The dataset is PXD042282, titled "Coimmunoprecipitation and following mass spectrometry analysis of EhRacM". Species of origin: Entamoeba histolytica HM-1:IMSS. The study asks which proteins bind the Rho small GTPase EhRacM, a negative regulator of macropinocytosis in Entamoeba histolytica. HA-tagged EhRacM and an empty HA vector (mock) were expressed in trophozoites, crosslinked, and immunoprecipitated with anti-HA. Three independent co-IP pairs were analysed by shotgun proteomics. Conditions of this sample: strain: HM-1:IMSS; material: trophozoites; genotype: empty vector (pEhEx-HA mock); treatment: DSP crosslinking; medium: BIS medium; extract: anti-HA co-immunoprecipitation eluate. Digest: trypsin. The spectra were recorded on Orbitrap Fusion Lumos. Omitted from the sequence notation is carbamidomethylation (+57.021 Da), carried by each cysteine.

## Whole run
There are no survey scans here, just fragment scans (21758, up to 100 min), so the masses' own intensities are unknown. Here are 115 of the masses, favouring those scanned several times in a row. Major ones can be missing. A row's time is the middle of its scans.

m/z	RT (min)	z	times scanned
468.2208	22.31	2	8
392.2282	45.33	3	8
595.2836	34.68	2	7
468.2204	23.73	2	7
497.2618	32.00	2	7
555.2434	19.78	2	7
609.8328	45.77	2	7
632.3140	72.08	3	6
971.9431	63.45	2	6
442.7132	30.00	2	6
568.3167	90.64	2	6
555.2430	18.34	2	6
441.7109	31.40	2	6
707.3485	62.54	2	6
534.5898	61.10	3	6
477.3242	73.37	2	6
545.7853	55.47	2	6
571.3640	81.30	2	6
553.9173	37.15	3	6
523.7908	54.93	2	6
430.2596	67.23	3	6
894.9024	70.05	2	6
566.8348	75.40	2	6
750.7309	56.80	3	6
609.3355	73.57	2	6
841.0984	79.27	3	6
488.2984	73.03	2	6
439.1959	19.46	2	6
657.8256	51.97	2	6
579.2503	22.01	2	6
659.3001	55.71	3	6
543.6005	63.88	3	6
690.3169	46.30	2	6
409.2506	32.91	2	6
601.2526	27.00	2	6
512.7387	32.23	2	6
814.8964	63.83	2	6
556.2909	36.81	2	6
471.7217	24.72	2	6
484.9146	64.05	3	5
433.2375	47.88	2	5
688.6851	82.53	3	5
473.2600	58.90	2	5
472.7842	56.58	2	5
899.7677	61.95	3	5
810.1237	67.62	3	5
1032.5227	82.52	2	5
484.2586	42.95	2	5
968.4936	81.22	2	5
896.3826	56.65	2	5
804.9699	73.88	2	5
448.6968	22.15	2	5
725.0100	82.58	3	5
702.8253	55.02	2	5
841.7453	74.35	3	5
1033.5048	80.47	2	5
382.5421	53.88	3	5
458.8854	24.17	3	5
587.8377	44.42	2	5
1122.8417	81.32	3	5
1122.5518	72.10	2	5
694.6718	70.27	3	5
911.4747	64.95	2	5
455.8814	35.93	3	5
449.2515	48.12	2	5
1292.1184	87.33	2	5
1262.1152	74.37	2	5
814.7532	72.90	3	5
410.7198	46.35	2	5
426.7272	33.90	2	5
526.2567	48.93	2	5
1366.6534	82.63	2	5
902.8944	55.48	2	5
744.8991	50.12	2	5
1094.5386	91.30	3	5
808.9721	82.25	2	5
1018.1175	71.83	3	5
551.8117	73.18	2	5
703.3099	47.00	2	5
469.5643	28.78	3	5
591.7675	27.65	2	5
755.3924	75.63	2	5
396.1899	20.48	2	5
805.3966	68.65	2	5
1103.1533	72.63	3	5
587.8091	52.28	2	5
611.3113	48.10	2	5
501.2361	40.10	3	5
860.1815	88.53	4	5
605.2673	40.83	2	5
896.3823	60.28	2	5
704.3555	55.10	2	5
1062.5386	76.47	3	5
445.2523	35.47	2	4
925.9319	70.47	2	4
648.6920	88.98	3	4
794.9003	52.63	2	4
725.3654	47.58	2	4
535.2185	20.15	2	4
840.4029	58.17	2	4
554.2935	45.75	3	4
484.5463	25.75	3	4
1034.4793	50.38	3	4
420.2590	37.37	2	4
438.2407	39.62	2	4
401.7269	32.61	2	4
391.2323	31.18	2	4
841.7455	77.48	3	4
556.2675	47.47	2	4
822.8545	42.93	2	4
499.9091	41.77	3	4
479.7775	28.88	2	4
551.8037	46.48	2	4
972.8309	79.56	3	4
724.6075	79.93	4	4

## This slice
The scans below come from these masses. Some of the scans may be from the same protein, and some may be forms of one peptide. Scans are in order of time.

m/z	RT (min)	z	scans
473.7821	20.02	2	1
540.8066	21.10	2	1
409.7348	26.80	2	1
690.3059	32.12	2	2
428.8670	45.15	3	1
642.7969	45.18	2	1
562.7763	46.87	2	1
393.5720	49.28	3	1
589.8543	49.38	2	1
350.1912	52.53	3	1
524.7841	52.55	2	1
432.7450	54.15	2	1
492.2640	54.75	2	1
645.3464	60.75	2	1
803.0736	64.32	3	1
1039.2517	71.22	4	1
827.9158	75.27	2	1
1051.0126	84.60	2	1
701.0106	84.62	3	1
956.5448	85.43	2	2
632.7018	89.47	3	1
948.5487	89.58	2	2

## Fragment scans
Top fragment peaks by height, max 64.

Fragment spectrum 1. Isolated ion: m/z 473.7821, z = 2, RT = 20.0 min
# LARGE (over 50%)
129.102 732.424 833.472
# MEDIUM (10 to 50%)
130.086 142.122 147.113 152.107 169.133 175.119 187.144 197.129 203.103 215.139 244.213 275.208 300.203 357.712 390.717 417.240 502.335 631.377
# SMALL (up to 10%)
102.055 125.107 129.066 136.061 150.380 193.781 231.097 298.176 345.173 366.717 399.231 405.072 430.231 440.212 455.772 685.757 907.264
Matched peaks: 147.113 y1+, 275.208 y2+, 502.335 y5+, 631.377 y6+, 732.424 y7+, 366.717 y7++, 833.472 y8+, 417.240 y8++, 215.139 b2+, 129.102 y1-H2O+, 130.086 y1-NH3+, 357.712 y7-H2O++, 197.129 b2-H2O+, 298.176 b3-H2O+, 187.144 a2+, 203.103 int. TT, 231.097 int. TE, 102.055 immonium E
What it could be:
1. LTTEGGIKK | 0.99

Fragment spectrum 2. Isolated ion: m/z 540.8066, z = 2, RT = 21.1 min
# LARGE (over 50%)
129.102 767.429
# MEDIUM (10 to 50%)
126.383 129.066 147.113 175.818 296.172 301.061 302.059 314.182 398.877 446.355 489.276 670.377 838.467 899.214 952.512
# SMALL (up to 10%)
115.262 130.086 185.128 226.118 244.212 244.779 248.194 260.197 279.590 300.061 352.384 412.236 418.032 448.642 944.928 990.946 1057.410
Matched peaks: 147.113 y1+, 260.197 y2+, 670.377 y6+, 767.429 y7+, 838.467 y8+, 952.512 y9+, 314.182 b3+, 129.102 y1-H2O+, 130.086 y1-NH3+, 226.118 b2-NH3+, 296.172 b3-H2O+
What it could be:
1. KNAPPPSELK | 0.99

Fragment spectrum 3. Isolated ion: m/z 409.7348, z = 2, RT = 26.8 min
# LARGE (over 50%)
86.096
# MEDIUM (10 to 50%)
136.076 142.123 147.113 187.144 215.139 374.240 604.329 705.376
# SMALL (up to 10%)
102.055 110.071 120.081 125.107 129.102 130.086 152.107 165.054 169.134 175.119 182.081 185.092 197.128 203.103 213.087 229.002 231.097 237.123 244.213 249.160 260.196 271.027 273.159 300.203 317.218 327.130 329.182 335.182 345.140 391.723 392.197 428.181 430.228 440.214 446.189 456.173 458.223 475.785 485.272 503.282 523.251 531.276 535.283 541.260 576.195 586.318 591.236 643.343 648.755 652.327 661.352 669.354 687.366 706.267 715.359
Relative to scan 1, this peptide measures about 128.09 Da lighter. Recurring here: that scan's b2+ and y1+. Shifted by that mass: that scan's y5+ to 374.240 (y4+ here), y6+ to 503.282 (y5+ here), y7+ to 604.329 (y6+ here), y8+ to 705.376 (y7+ here).
Matched peaks: 147.113 y1+, 260.196 y2+, 317.218 y3+, 374.240 y4+, 503.282 y5+, 604.329 y6+, 705.376 y7+, 215.139 b2+, 129.102 y1-H2O+, 130.086 y1-NH3+, 485.272 y5-H2O+, 586.318 y6-H2O+, 687.366 y7-H2O+, 197.128 b2-H2O+, 541.260 b6-H2O+, 187.144 a2+, 185.092 int. TT-H2O, 203.103 int. TT, 213.087 int. TE-H2O, 231.097 int. TE, 345.140 int. TEGG, 86.096 immonium L/I, 102.055 immonium E
What it could be:
1. LTTEGGIK | 0.99

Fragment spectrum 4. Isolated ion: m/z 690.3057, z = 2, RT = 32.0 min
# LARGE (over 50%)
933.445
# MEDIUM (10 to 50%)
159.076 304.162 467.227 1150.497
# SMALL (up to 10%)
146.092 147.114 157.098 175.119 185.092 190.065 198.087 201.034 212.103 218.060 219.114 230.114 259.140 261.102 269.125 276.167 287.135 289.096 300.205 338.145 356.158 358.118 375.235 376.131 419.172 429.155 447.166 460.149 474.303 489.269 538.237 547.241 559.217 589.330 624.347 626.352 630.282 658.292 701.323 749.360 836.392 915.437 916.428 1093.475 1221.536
Matched peaks: 175.119 y1+, 276.167 y2+, 375.235 y3+, 474.303 y4+, 589.330 y5+, 749.360 y6+, 836.392 y7+, 933.445 y8+, 467.227 y8++, 1093.475 y9+, 547.241 y9++, 1150.497 y10+, 1221.536 y11+, 159.076 b2+, 230.114 b3+, 287.135 b4+, 447.166 b5+, 259.140 y2-NH3+, 915.437 y8-H2O+, 538.237 y9-H2O++, 212.103 b3-H2O+, 269.125 b4-H2O+, 429.155 b5-H2O+, 419.172 a5+, 157.098 int. PS-CO, 185.092 int. PS, 190.065 int. GC-CO, 218.060 int. GC, 289.096 int. AGC, 460.149 int. PSCD, 559.217 int. PSCDV
What it could be:
1. SAAGCPSCDVVTR | 0.99

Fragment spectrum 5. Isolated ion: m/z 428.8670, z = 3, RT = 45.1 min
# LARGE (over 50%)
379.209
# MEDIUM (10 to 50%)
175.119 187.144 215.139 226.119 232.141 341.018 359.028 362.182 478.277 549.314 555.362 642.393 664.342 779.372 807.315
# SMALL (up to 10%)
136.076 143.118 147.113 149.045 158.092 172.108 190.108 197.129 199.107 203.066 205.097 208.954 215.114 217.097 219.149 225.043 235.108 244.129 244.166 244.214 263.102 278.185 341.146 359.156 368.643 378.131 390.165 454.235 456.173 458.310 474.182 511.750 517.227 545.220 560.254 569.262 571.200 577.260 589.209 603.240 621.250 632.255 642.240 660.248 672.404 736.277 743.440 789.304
Matched peaks: 175.119 y1+, 232.141 y2+, 379.209 y3+, 190.108 y3++, 478.277 y4+, 549.314 y5+, 664.342 y6+, 779.372 y7+, 454.235 y8++, 511.750 y9++, 569.262 y10++, 263.102 b2+, 378.131 b3+, 621.250 b5+, 736.277 b6+, 368.643 b6++, 807.315 b7+, 158.092 y1-NH3+, 215.114 y2-NH3+, 362.182 y3-NH3+, 560.254 y10-H2O++, 603.240 b5-H2O+, 789.304 b7-H2O+, 235.108 a2+, 205.097 int. FG, 244.129 int. DK, 359.156 int. DDK, 474.182 int. DDKD
What it could be:
1. FDDKDDAVFGR | 0.99

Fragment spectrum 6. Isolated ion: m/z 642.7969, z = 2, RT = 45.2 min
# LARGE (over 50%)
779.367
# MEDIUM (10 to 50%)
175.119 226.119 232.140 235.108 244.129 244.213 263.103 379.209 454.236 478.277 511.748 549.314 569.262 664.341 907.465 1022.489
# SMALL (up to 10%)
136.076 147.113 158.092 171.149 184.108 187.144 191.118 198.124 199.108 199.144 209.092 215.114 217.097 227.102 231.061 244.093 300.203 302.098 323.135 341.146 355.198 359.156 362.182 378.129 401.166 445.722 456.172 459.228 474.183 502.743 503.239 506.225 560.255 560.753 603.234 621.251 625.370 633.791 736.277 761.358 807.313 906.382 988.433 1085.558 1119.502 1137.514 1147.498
Same neutral mass as scan 5, in a different charge state and at about the same time. Recurring here: scan 5's y3+, y4+, y5+, y6+, y7+, y8++, y9++ and y10++.
Matched peaks: 175.119 y1+, 232.140 y2+, 379.209 y3+, 478.277 y4+, 549.314 y5+, 664.341 y6+, 779.367 y7+, 907.465 y8+, 454.236 y8++, 1022.489 y9+, 511.748 y9++, 1137.514 y10+, 569.262 y10++, 263.103 b2+, 378.129 b3+, 506.225 b4+, 621.251 b5+, 736.277 b6+, 807.313 b7+, 906.382 b8+, 158.092 y1-NH3+, 215.114 y2-NH3+, 362.182 y3-NH3+, 761.358 y7-H2O+, 445.722 y8-NH3++, 502.743 y9-H2O++, 503.239 y9-NH3++, 1119.502 y10-H2O+, 560.255 y10-H2O++, 560.753 y10-NH3++, 235.108 a2+, 633.791 prec-H2O++, 231.061 int. DD, 244.129 int. DK, 302.098 int. DDA, 359.156 int. DDK, 401.166 int. DDAV, 474.183 int. DDKD
What it could be:
1. FDDKDDAVFGR | 0.99

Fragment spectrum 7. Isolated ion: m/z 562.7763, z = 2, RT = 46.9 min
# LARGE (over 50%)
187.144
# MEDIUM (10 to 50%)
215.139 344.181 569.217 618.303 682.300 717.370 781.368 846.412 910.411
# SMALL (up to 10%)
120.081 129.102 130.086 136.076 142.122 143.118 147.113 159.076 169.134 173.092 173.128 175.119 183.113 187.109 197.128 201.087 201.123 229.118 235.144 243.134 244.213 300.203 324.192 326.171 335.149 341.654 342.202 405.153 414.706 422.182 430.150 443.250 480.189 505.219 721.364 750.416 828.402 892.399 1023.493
Matched peaks: 175.119 y1+, 335.149 y2+, 422.182 y3+, 569.217 y4+, 682.300 y5+, 341.654 y5++, 781.368 y6+, 910.411 y7+, 1023.493 y8+, 215.139 b2+, 344.181 b3+, 443.250 b4+, 405.153 y3-NH3+, 505.219 y4-CH4SO+, 618.303 y5-CH4SO+, 717.370 y6-CH4SO+, 846.412 y7-CH4SO+, 892.399 y7-H2O+, 197.128 b2-H2O+, 326.171 b3-H2O+, 187.144 a2+, 201.123 int. EV-CO, 229.118 int. EV, 243.134 int. LE, 324.192 int. LEV-H2O, 342.202 int. LEV
What it could be:
1. TLEVLM(+15.99)SCR | 0.99

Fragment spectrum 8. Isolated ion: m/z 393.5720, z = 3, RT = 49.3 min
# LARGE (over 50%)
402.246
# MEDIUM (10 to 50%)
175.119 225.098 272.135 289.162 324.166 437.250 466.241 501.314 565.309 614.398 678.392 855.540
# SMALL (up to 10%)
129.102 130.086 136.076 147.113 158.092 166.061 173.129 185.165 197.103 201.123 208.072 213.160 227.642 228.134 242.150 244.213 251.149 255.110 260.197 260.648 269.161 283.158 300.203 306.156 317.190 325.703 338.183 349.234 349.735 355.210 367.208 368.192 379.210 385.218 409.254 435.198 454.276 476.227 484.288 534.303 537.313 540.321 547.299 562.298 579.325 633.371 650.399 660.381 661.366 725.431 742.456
Matched peaks: 175.119 y1+, 289.162 y2+, 402.246 y3+, 501.314 y4+, 614.398 y5+, 742.456 y6+, 855.540 y7+, 540.321 y9++, 324.166 b3+, 437.250 b4+, 565.309 b5+, 283.158 b5++, 678.392 b6+, 158.092 y1-NH3+, 272.135 y2-NH3+, 385.218 y3-NH3+, 484.288 y4-NH3+, 725.431 y6-NH3+, 306.156 b3-H2O+, 547.299 b5-H2O+, 660.381 b6-H2O+, 661.366 b6-NH3+, 409.254 a4+, 537.313 a5+, 650.399 a6+, 185.165 int. LV-CO, 197.103 int. SH-CO, 213.160 int. LV, 225.098 int. SH, 228.134 int. LN, 242.150 int. LQ, 251.149 int. HL, 338.183 int. SHL, 379.210 int. HLQ, 466.241 int. SHLQ
What it could be:
1. VSHLQLVLNR | 0.99

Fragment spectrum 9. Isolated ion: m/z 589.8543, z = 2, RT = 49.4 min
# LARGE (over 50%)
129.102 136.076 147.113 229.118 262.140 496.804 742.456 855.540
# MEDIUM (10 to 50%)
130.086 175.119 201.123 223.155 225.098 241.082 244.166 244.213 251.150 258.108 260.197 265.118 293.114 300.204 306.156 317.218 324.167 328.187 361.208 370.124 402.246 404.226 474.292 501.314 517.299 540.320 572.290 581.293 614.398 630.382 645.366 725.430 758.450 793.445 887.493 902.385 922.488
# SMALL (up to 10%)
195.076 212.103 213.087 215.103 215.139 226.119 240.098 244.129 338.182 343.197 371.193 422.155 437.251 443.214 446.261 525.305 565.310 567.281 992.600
Same neutral mass as scan 8, in a different charge state and at about the same time. Recurring here: that scan's b5+, y1+, y3+, y4+, y5+, y6+, y7+ and y9++.
Matched peaks: 175.119 y1+, 402.246 y3+, 501.314 y4+, 614.398 y5+, 742.456 y6+, 855.540 y7+, 992.600 y8+, 496.804 y8++, 540.320 y9++, 324.167 b3+, 437.251 b4+, 565.310 b5+, 725.430 y6-NH3+, 306.156 b3-H2O+, 338.182 int. SHL
What it could be:
1. VSHLQLVLNR | 0.99

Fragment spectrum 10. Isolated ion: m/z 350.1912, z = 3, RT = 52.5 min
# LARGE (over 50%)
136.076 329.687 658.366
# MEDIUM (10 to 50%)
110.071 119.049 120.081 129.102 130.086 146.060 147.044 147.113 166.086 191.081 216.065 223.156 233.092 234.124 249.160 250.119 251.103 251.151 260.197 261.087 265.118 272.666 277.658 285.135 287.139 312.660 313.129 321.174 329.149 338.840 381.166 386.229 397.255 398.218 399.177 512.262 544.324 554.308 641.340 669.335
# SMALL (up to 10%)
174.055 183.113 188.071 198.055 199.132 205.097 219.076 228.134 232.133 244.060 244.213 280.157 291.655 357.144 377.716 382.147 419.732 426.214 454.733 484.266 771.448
Matched peaks: 147.113 y1+, 260.197 y2+, 397.255 y3+, 199.132 y3++, 544.324 y4+, 272.666 y4++, 658.366 y5+, 329.687 y5++, 771.448 y6+, 386.229 y6++, 129.102 y1-H2O+, 130.086 y1-NH3+, 641.340 y5-NH3+, 321.174 y5-NH3++, 377.716 y6-NH3++, 261.087 b2-NH3+, 250.119 a2+, 223.156 int. HI-CO, 228.134 int. IN, 251.151 int. HI, 285.135 int. FH, 398.218 int. FHI, 399.177 int. NFH, 512.262 int. INFH, 110.071 immonium H, 120.081 immonium F, 136.076 immonium Y
What it could be:
1. NYINFHIK | 0.99

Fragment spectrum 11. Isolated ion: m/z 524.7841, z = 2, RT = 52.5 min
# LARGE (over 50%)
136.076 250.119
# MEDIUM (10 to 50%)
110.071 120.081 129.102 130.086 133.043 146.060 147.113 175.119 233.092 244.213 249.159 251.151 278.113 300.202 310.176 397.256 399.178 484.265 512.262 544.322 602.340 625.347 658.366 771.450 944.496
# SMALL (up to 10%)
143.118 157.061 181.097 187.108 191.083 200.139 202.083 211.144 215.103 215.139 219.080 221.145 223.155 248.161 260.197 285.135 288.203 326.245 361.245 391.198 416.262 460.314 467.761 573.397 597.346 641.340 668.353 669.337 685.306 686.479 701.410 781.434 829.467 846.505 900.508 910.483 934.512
The same neutral mass as scan 10, in a different charge state and at about the same time. Shared peaks include that scan's y1+, y2+, y3+, y4+, y5+ and y6+.
Matched peaks: 147.113 y1+, 260.197 y2+, 397.256 y3+, 544.322 y4+, 658.366 y5+, 771.450 y6+, 934.512 y7+, 467.761 y7++, 278.113 b2+, 391.198 b3+, 129.102 y1-H2O+, 130.086 y1-NH3+, 641.340 y5-NH3+, 250.119 a2+, 223.155 int. HI-CO, 251.151 int. HI, 285.135 int. FH, 399.178 int. NFH, 512.262 int. INFH, 110.071 immonium H, 120.081 immonium F, 136.076 immonium Y
What it could be:
1. NYINFHIK | 0.99

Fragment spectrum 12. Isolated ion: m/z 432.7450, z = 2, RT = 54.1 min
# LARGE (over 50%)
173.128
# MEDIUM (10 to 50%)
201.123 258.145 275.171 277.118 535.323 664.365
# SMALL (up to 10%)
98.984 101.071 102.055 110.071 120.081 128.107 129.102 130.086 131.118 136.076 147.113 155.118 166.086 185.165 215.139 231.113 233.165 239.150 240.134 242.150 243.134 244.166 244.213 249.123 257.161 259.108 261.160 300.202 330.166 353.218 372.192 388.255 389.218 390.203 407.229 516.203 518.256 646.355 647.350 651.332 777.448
Matched peaks: 147.113 y1+, 275.171 y2+, 388.255 y3+, 535.323 y4+, 664.365 y5+, 777.448 y6+, 201.123 b2+, 330.166 b3+, 129.102 y1-H2O+, 130.086 y1-NH3+, 257.161 y2-H2O+, 258.145 y2-NH3+, 646.355 y5-H2O+, 173.128 a2+, 215.139 int. LE-CO, 233.165 int. FL-CO, 242.150 int. LQ, 243.134 int. LE, 249.123 int. EF-CO, 259.108 int. EF-H2O, 261.160 int. FL, 277.118 int. EF, 372.192 int. LEF-H2O, 389.218 int. FLQ, 390.203 int. LEF, 101.071 immonium Q, 102.055 immonium E, 120.081 immonium F
What it could be:
1. SLEFLQK | 0.99

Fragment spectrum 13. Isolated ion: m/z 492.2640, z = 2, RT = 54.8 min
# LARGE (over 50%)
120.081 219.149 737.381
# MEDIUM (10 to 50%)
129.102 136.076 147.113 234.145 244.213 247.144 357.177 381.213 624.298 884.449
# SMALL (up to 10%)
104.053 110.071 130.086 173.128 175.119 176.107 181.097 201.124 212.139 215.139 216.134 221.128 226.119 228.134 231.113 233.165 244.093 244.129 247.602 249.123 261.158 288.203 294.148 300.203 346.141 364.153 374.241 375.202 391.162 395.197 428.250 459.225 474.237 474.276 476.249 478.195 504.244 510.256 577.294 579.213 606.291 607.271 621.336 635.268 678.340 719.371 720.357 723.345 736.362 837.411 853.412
Matched peaks: 147.113 y1+, 234.145 y2+, 381.213 y3+, 510.256 y4+, 624.298 y5+, 737.381 y6+, 884.449 y7+, 247.144 b2+, 474.276 b4+, 837.411 b7+, 129.102 y1-H2O+, 130.086 y1-NH3+, 216.134 y2-H2O+, 606.291 y5-H2O+, 607.271 y5-NH3+, 719.371 y6-H2O+, 720.357 y6-NH3+, 219.149 a2+, 228.134 int. IN, 233.165 int. FI-CO, 244.093 int. NE, 261.158 int. FI, 346.141 int. EFS-H2O, 357.177 int. INE, 364.153 int. EFS, 375.202 int. FIN, 391.162 int. NEF, 478.195 int. NEFS, 504.244 int. FINE, 120.081 immonium F
What it could be:
1. VFINEFSK | 0.99

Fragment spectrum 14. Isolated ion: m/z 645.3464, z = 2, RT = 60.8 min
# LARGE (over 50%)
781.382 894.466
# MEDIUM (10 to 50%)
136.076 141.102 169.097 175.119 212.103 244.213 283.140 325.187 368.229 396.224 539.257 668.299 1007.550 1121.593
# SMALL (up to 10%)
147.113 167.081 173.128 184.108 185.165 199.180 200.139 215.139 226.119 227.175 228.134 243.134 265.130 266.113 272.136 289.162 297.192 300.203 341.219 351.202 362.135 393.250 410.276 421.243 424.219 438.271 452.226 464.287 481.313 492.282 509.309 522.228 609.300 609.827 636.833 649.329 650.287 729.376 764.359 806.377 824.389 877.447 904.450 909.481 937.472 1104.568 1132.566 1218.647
Matched peaks: 175.119 y1+, 289.162 y2+, 452.226 y3+, 539.257 y4+, 668.299 y5+, 781.382 y6+, 894.466 y7+, 1007.550 y8+, 1121.593 y9+, 1218.647 y10+, 609.827 y10++, 169.097 b2+, 283.140 b3+, 396.224 b4+, 509.309 b5+, 272.136 y2-NH3+, 522.228 y4-NH3+, 650.287 y5-H2O+, 764.359 y6-NH3+, 877.447 y7-NH3+, 1104.568 y9-NH3+, 265.130 b3-H2O+, 266.113 b3-NH3+, 492.282 b5-NH3+, 141.102 a2+, 368.229 a4+, 481.313 a5+, 636.833 prec-NH3++, 184.108 int. PN-CO, 199.180 int. LL-CO, 200.139 int. NL-CO, 212.103 int. PN, 215.139 int. LE-CO, 227.175 int. LL, 228.134 int. NL, 243.134 int. LE, 325.187 int. PNL, 341.219 int. NLL, 438.271 int. PNLL, 136.076 immonium Y
What it could be:
1. APNLLLESYNR | 0.99

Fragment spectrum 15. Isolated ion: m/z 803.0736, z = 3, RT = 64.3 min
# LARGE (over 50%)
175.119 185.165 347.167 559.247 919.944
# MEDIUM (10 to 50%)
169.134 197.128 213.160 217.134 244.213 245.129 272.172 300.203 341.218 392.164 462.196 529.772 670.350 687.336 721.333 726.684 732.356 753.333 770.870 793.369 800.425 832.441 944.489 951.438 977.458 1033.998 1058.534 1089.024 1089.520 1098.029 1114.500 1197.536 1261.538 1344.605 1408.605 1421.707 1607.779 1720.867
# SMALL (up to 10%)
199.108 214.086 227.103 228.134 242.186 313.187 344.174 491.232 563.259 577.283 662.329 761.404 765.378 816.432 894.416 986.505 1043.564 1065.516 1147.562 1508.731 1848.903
Matched peaks: 175.119 y1+, 347.167 y3+, 462.196 y4+, 559.247 y5+, 687.336 y6+, 344.174 y6++, 800.425 y7+, 986.505 y8+, 919.944 y15++, 977.458 y16++, 1033.998 y17++, 1098.029 y18++, 732.356 y18+++, 1147.562 y19++, 765.378 y19+++, 213.160 b2+, 341.218 b3+, 1421.707 b12+, 1607.779 b13+, 1720.867 b14+, 1089.024 y18-H2O++, 1089.520 y18-NH3++, 185.165 a2+, 228.134 int. VQ, 242.186 int. LK
What it could be:
1. LVQIDYRPGESYWLKPN(+0.98)GDR | 0.99

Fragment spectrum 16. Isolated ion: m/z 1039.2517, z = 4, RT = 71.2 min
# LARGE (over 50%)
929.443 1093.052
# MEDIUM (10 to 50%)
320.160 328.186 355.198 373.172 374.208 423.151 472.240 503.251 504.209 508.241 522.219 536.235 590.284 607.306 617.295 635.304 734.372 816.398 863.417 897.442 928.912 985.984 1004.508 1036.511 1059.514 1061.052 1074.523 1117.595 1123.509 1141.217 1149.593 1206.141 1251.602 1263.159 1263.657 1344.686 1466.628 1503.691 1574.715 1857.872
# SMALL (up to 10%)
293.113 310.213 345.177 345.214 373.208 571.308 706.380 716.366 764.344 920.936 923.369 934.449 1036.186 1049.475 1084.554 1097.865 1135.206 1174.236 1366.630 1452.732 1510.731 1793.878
Matched peaks: 1123.509 y10+, 1251.602 y11+, 1366.630 y12+, 1503.691 y13+, 816.398 y14++, 1857.872 y16+, 929.443 y16++, 985.984 y17++, 1036.511 y18++, 1093.052 y19++, 1149.593 y20++, 1206.141 y21++, 1263.159 y22++, 1344.686 y23++, 1452.732 y25++, 1097.865 y29+++, 320.160 b3+, 522.219 b5+, 635.304 b6+, 734.372 b7+, 863.417 b8+, 934.449 b9+, 1049.475 b10+, 1466.628 b14+, 1059.514 y10-CH4SO+, 897.442 y16-CH4SO++, 920.936 y16-NH3++, 1004.508 y18-CH4SO++, 1061.052 y19-CH4SO++, 1117.595 y20-CH4SO++, 504.209 b5-H2O+, 617.295 b6-H2O+, 716.366 b7-H2O+, 1793.878 b32-H2O++, 607.306 a6+, 706.380 a7+, 293.113 int. EY, 328.186 int. DLV, 355.198 int. PEK, 373.172 int. GSDL, 423.151 int. YGSD, 1263.657 y22++ isotope
What it could be:
1. VYGSDLVEADSNSEYNLILTIPEKHDKPEEFAM(+15.99)NAAK | 0.99

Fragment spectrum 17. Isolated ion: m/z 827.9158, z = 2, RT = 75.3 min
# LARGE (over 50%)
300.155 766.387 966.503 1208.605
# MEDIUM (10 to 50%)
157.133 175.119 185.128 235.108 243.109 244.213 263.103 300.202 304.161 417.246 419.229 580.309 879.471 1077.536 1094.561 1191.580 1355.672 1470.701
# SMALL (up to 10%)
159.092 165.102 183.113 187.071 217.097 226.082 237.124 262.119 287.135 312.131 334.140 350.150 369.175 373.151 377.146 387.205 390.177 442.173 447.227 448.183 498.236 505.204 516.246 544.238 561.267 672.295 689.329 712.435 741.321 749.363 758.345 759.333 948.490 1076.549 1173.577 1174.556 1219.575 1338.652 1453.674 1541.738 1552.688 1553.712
Matched peaks: 175.119 y1+, 304.161 y2+, 417.246 y3+, 580.309 y4+, 766.387 y5+, 879.471 y6+, 966.503 y7+, 1094.561 y8+, 1208.605 y9+, 1355.672 y10+, 1470.701 y11+, 1541.738 y12+, 185.128 b2+, 300.155 b3+, 447.227 b4+, 561.267 b5+, 689.329 b6+, 287.135 y2-NH3+, 749.363 y5-NH3+, 948.490 y7-H2O+, 1076.549 y8-H2O+, 1077.536 y8-NH3+, 1191.580 y9-NH3+, 1338.652 y10-NH3+, 1453.674 y11-NH3+, 544.238 b5-NH3+, 672.295 b6-NH3+, 758.345 b7-H2O+, 759.333 b7-NH3+, 157.133 a2+, 419.229 a4+, 187.071 int. AD, 235.108 int. DF-CO, 243.109 int. NQ, 262.119 int. FN, 263.103 int. DF, 334.140 int. ADF, 350.150 int. WY, 377.146 int. DFN, 387.205 int. SIW, 390.177 int. FNQ, 448.183 int. ADFN, 505.204 int. DFNQ, 159.092 immonium W
What it could be:
1. LADFNQSIWYIER | 0.99

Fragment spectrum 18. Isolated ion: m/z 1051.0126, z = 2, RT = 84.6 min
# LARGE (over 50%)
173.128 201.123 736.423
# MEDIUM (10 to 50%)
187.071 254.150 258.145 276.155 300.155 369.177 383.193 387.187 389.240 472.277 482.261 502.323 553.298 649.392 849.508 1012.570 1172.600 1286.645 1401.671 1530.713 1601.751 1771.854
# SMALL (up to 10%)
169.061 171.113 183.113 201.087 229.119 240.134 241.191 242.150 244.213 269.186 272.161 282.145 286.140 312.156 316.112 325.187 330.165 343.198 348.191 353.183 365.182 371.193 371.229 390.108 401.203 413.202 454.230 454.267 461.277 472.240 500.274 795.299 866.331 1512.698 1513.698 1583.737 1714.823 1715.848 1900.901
Matched peaks: 276.155 y2+, 389.240 y3+, 502.323 y4+, 649.392 y5+, 736.423 y6+, 849.508 y7+, 1012.570 y8+, 1172.600 y9+, 1286.645 y10+, 1401.671 y11+, 1530.713 y12+, 1601.751 y13+, 1714.823 y14+, 1771.854 y15+, 1900.901 y16+, 201.123 b2+, 330.165 b3+, 387.187 b4+, 500.274 b5+, 258.145 y2-H2O+, 371.229 y3-H2O+, 1512.698 y12-H2O+, 1513.698 y12-NH3+, 1583.737 y13-H2O+, 183.113 b2-H2O+, 312.156 b3-H2O+, 369.177 b4-H2O+, 482.261 b5-H2O+, 553.298 b6-H2O+, 173.128 a2+, 472.277 a5+, 169.061 int. EG-H2O, 171.113 int. GL, 187.071 int. EG, 201.087 int. AE, 229.119 int. VE, 242.150 int. GLA, 282.145 int. EGL-H2O, 286.140 int. VEG, 300.155 int. EGL, 316.112 int. AED, 348.191 int. ISF, 371.193 int. EGLA, 390.108 int. DNC, 461.277 int. ISFL
What it could be:
1. TVEGLAEDNCYISFLLEK | 0.99

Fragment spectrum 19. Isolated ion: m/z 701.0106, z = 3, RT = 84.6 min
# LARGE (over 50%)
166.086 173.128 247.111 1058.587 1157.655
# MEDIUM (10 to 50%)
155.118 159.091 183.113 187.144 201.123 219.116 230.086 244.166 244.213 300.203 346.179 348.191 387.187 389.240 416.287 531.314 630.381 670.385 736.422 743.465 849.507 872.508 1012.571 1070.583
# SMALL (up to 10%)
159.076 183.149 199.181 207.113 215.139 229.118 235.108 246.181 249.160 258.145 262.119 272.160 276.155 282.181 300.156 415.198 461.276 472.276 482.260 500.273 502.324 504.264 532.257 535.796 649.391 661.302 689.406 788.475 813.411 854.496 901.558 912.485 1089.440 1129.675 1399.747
Same neutral mass as scan 18, at another charge and at about the same time. The peaks in common include scan 18's b5+, y2+, y3+, y4+, y5+, y6+, y7+ and y8+.
Matched peaks: 276.155 y2+, 389.240 y3+, 502.324 y4+, 649.391 y5+, 736.422 y6+, 849.507 y7+, 1012.571 y8+, 201.123 b2+, 387.187 b4+, 500.273 b5+, 258.145 y2-H2O+, 183.113 b2-H2O+, 482.260 b5-H2O+, 173.128 a2+, 472.276 a5+, 300.156 int. EGL, 348.191 int. ISF, 461.276 int. ISFL
What it could be:
1. TVEGLAEDNCYISFLLEK | 0.99

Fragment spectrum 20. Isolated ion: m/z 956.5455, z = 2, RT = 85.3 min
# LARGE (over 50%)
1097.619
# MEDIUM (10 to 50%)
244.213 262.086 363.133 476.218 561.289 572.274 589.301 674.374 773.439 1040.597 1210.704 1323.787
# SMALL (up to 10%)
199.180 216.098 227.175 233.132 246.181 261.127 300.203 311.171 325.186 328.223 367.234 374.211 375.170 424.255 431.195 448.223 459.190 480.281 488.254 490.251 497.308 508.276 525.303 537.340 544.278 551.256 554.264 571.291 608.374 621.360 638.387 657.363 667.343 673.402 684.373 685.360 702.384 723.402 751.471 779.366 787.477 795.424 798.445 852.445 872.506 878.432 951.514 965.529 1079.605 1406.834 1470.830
Matched peaks: 246.181 y2+, 490.251 y4+, 561.289 y5+, 674.374 y6+, 773.439 y7+, 1097.619 y11+, 1210.704 y12+, 1323.787 y13+, 1470.830 y14+, 227.175 b2+, 328.223 b3+, 589.301 b5+, 702.384 b6+, 1079.605 y11-H2O+, 1406.834 y14-CH4SO+, 424.255 b4-H2O+, 525.303 b5-CH4SO+, 571.291 b5-H2O+, 572.274 b5-NH3+, 638.387 b6-CH4SO+, 684.373 b6-H2O+, 685.360 b6-NH3+, 751.471 b7-CH4SO+, 798.445 b7-NH3+, 199.180 a2+, 216.098 int. TN, 233.132 int. M(+15.99)L-CO, 261.127 int. M(+15.99)L, 262.086 int. NM(+15.99), 325.186 int. GPAV, 363.133 int. TNM(+15.99), 367.234 int. PAVV, 374.211 int. M(+15.99)LI, 375.170 int. NM(+15.99)L, 476.218 int. LTNM(+15.99), 488.254 int. NM(+15.99)LI
What it could be:
1. LLTNM(+15.99)LIGPAVVLADEVK | 0.99

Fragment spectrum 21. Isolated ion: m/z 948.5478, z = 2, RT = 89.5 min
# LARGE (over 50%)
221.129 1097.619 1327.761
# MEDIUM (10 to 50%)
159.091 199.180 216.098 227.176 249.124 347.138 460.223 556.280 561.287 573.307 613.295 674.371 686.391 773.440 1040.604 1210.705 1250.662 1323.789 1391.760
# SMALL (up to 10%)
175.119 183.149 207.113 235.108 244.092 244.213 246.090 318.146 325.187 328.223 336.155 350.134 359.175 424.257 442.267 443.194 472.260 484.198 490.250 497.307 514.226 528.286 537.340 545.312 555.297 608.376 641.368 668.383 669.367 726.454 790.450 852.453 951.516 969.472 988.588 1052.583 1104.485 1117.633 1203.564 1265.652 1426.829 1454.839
Against scan 20, this peptide measures about 16.00 Da lighter. The peaks in common include that scan's b3+, y4+, y5+, y6+, y7+, y11+, y12+ and y13+. Shifted by that mass: scan 20's b5+ to 573.307, b6+ to 686.391, y14+ to 1454.839.
Matched peaks: 490.250 y4+, 561.287 y5+, 674.371 y6+, 773.440 y7+, 1040.604 y10+, 1097.619 y11+, 1210.705 y12+, 1323.789 y13+, 1454.839 y14+, 227.176 b2+, 328.223 b3+, 442.267 b4+, 573.307 b5+, 686.391 b6+, 424.257 b4-H2O+, 555.297 b5-H2O+, 556.280 b5-NH3+, 668.383 b6-H2O+, 669.367 b6-NH3+, 199.180 a2+, 545.312 a5+, 216.098 int. TN, 246.090 int. NM, 325.187 int. GPAV, 347.138 int. TNM, 359.175 int. NML, 460.223 int. LTNM, 472.260 int. NMLI
What it could be:
1. LLTNMLIGPAVVLADEVK | 0.99
Another precursor seems to contribute: TFSFDQISSTTHVPIEYVEILIM(+15.99)R (3+), giving 175.119 y1+, 249.124 b2+, 336.155 b3+, 790.450 y6+, 1052.583 y8+, 1391.760 y11+

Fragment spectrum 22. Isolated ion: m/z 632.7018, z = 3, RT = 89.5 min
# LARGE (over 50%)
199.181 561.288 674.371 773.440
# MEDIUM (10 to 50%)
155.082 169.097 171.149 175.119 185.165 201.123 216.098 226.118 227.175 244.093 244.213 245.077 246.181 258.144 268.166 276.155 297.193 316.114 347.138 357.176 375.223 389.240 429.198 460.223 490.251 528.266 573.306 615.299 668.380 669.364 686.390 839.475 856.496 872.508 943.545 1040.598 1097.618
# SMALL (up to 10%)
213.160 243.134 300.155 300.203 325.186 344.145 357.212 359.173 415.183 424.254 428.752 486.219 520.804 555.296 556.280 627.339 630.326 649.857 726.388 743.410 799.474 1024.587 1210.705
The same neutral mass as scan 21, in a different charge state and at about the same time. Shared peaks include scan 21's b6+, y4+, y5+, y6+, y7+, y10+, y11+ and y12+.
Matched peaks: 246.181 y2+, 375.223 y3+, 490.251 y4+, 561.288 y5+, 674.371 y6+, 773.440 y7+, 872.508 y8+, 943.545 y9+, 1040.598 y10+, 520.804 y10++, 1097.618 y11+, 1210.705 y12+, 227.175 b2+, 573.306 b5+, 686.390 b6+, 799.474 b7+, 856.496 b8+, 1024.587 b10+, 357.212 y3-H2O+, 424.254 b4-H2O+, 555.296 b5-H2O+, 556.280 b5-NH3+, 668.380 b6-H2O+, 669.364 b6-NH3+, 839.475 b8-NH3+, 199.181 a2+, 155.082 int. GP, 169.097 int. PA, 185.165 int. VL-CO, 213.160 int. VL, 216.098 int. TN, 226.118 int. GPA, 245.077 int. DE, 268.166 int. IGP, 300.155 int. LAD, 316.114 int. ADE, 325.186 int. GPAV, 344.145 int. DEV, 347.138 int. TNM, 359.173 int. NML, 415.183 int. ADEV, 429.198 int. LADE, 460.223 int. LTNM
What it could be:
1. LLTNMLIGPAVVLADEVK | 0.99

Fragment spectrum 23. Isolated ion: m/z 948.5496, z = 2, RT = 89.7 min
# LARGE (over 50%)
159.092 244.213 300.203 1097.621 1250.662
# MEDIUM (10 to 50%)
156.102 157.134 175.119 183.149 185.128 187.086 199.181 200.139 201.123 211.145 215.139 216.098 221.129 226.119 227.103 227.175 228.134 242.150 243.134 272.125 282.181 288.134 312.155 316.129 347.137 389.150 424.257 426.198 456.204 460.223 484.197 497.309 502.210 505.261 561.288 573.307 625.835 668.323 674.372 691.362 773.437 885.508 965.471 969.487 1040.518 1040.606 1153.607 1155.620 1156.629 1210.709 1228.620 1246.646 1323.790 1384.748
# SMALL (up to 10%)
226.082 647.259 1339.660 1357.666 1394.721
Same neutral mass as scan 22, at another charge and at about the same time. Shared peaks include scan 22's b2+, b5+, y5+, y6+, y7+, y10+, y11+ and y12+.
Matched peaks: 561.288 y5+, 674.372 y6+, 773.437 y7+, 1040.606 y10+, 1097.621 y11+, 1210.709 y12+, 1323.790 y13+, 227.175 b2+, 573.307 b5+, 424.257 b4-H2O+, 199.181 a2+, 226.119 int. GPA, 347.137 int. TNM, 460.223 int. LTNM
What it could be:
1. LLTNMLIGPAVVLADEVK | 0.90

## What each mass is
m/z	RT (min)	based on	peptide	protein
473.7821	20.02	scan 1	LTTEGGIKK	Arp2/3 complex 34 kDa subunit (C4M782)
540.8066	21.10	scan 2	KNAPPPSELK	Arp2/3 complex 34 kDa subunit (C4M782)
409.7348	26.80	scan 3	LTTEGGIK	Arp2/3 complex 34 kDa subunit (C4M782)
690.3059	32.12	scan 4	SAAGCPSCDVVTR	Arp2/3 complex 34 kDa subunit (C4M782)
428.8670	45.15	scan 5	FDDKDDAVFGR	Arp2/3 complex 34 kDa subunit (C4M782)
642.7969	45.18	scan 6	FDDKDDAVFGR	Arp2/3 complex 34 kDa subunit (C4M782)
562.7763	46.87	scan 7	TLEVLM(+15.99)SCR	Arp2/3 complex 34 kDa subunit (C4M782)
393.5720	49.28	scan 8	VSHLQLVLNR	Arp2/3 complex 34 kDa subunit (C4M782)
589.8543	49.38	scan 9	VSHLQLVLNR	Arp2/3 complex 34 kDa subunit (C4M782)
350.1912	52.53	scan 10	NYINFHIK	Arp2/3 complex 34 kDa subunit (C4M782)
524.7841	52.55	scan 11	NYINFHIK	Arp2/3 complex 34 kDa subunit (C4M782)
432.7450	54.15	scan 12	SLEFLQK	Arp2/3 complex 34 kDa subunit (C4M782)
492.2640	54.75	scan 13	VFINEFSK	Arp2/3 complex 34 kDa subunit (C4M782)
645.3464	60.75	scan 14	APNLLLESYNR	Arp2/3 complex 34 kDa subunit (C4M782)
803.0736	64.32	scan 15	LVQIDYRPGESYWLKPN(+0.98)GDR	Arp2/3 complex 34 kDa subunit (C4M782)
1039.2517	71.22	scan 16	VYGSDLVEADSNSEYNLILTIPEKHDKPEEFAM(+15.99)NAAK	Arp2/3 complex 34 kDa subunit (C4M782)
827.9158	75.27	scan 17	LADFNQSIWYIER	Arp2/3 complex 34 kDa subunit (C4M782)
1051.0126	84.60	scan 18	TVEGLAEDNCYISFLLEK	Arp2/3 complex 34 kDa subunit (C4M782)
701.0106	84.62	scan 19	TVEGLAEDNCYISFLLEK	Arp2/3 complex 34 kDa subunit (C4M782)
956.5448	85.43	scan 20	LLTNM(+15.99)LIGPAVVLADEVK	Arp2/3 complex 34 kDa subunit (C4M782)
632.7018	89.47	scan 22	LLTNMLIGPAVVLADEVK	Arp2/3 complex 34 kDa subunit (C4M782)
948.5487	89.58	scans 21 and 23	LLTNMLIGPAVVLADEVK	Arp2/3 complex 34 kDa subunit (C4M782)

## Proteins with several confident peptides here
- Scans 1, 2, 3, 4, 5, 6, 7, 8, 9, 10, 11, 12, 13, 14, 15, 16, 17, 18, 19, 20, 21, 22 and 23: 16 peptides of Arp2/3 complex 34 kDa subunit (EHI_091250, C4M782). These scans cover residues 2-12, 22-30, 36-48, 70-131, 139-158, 167-226, 235-251 and 265-274 of its 293 residues.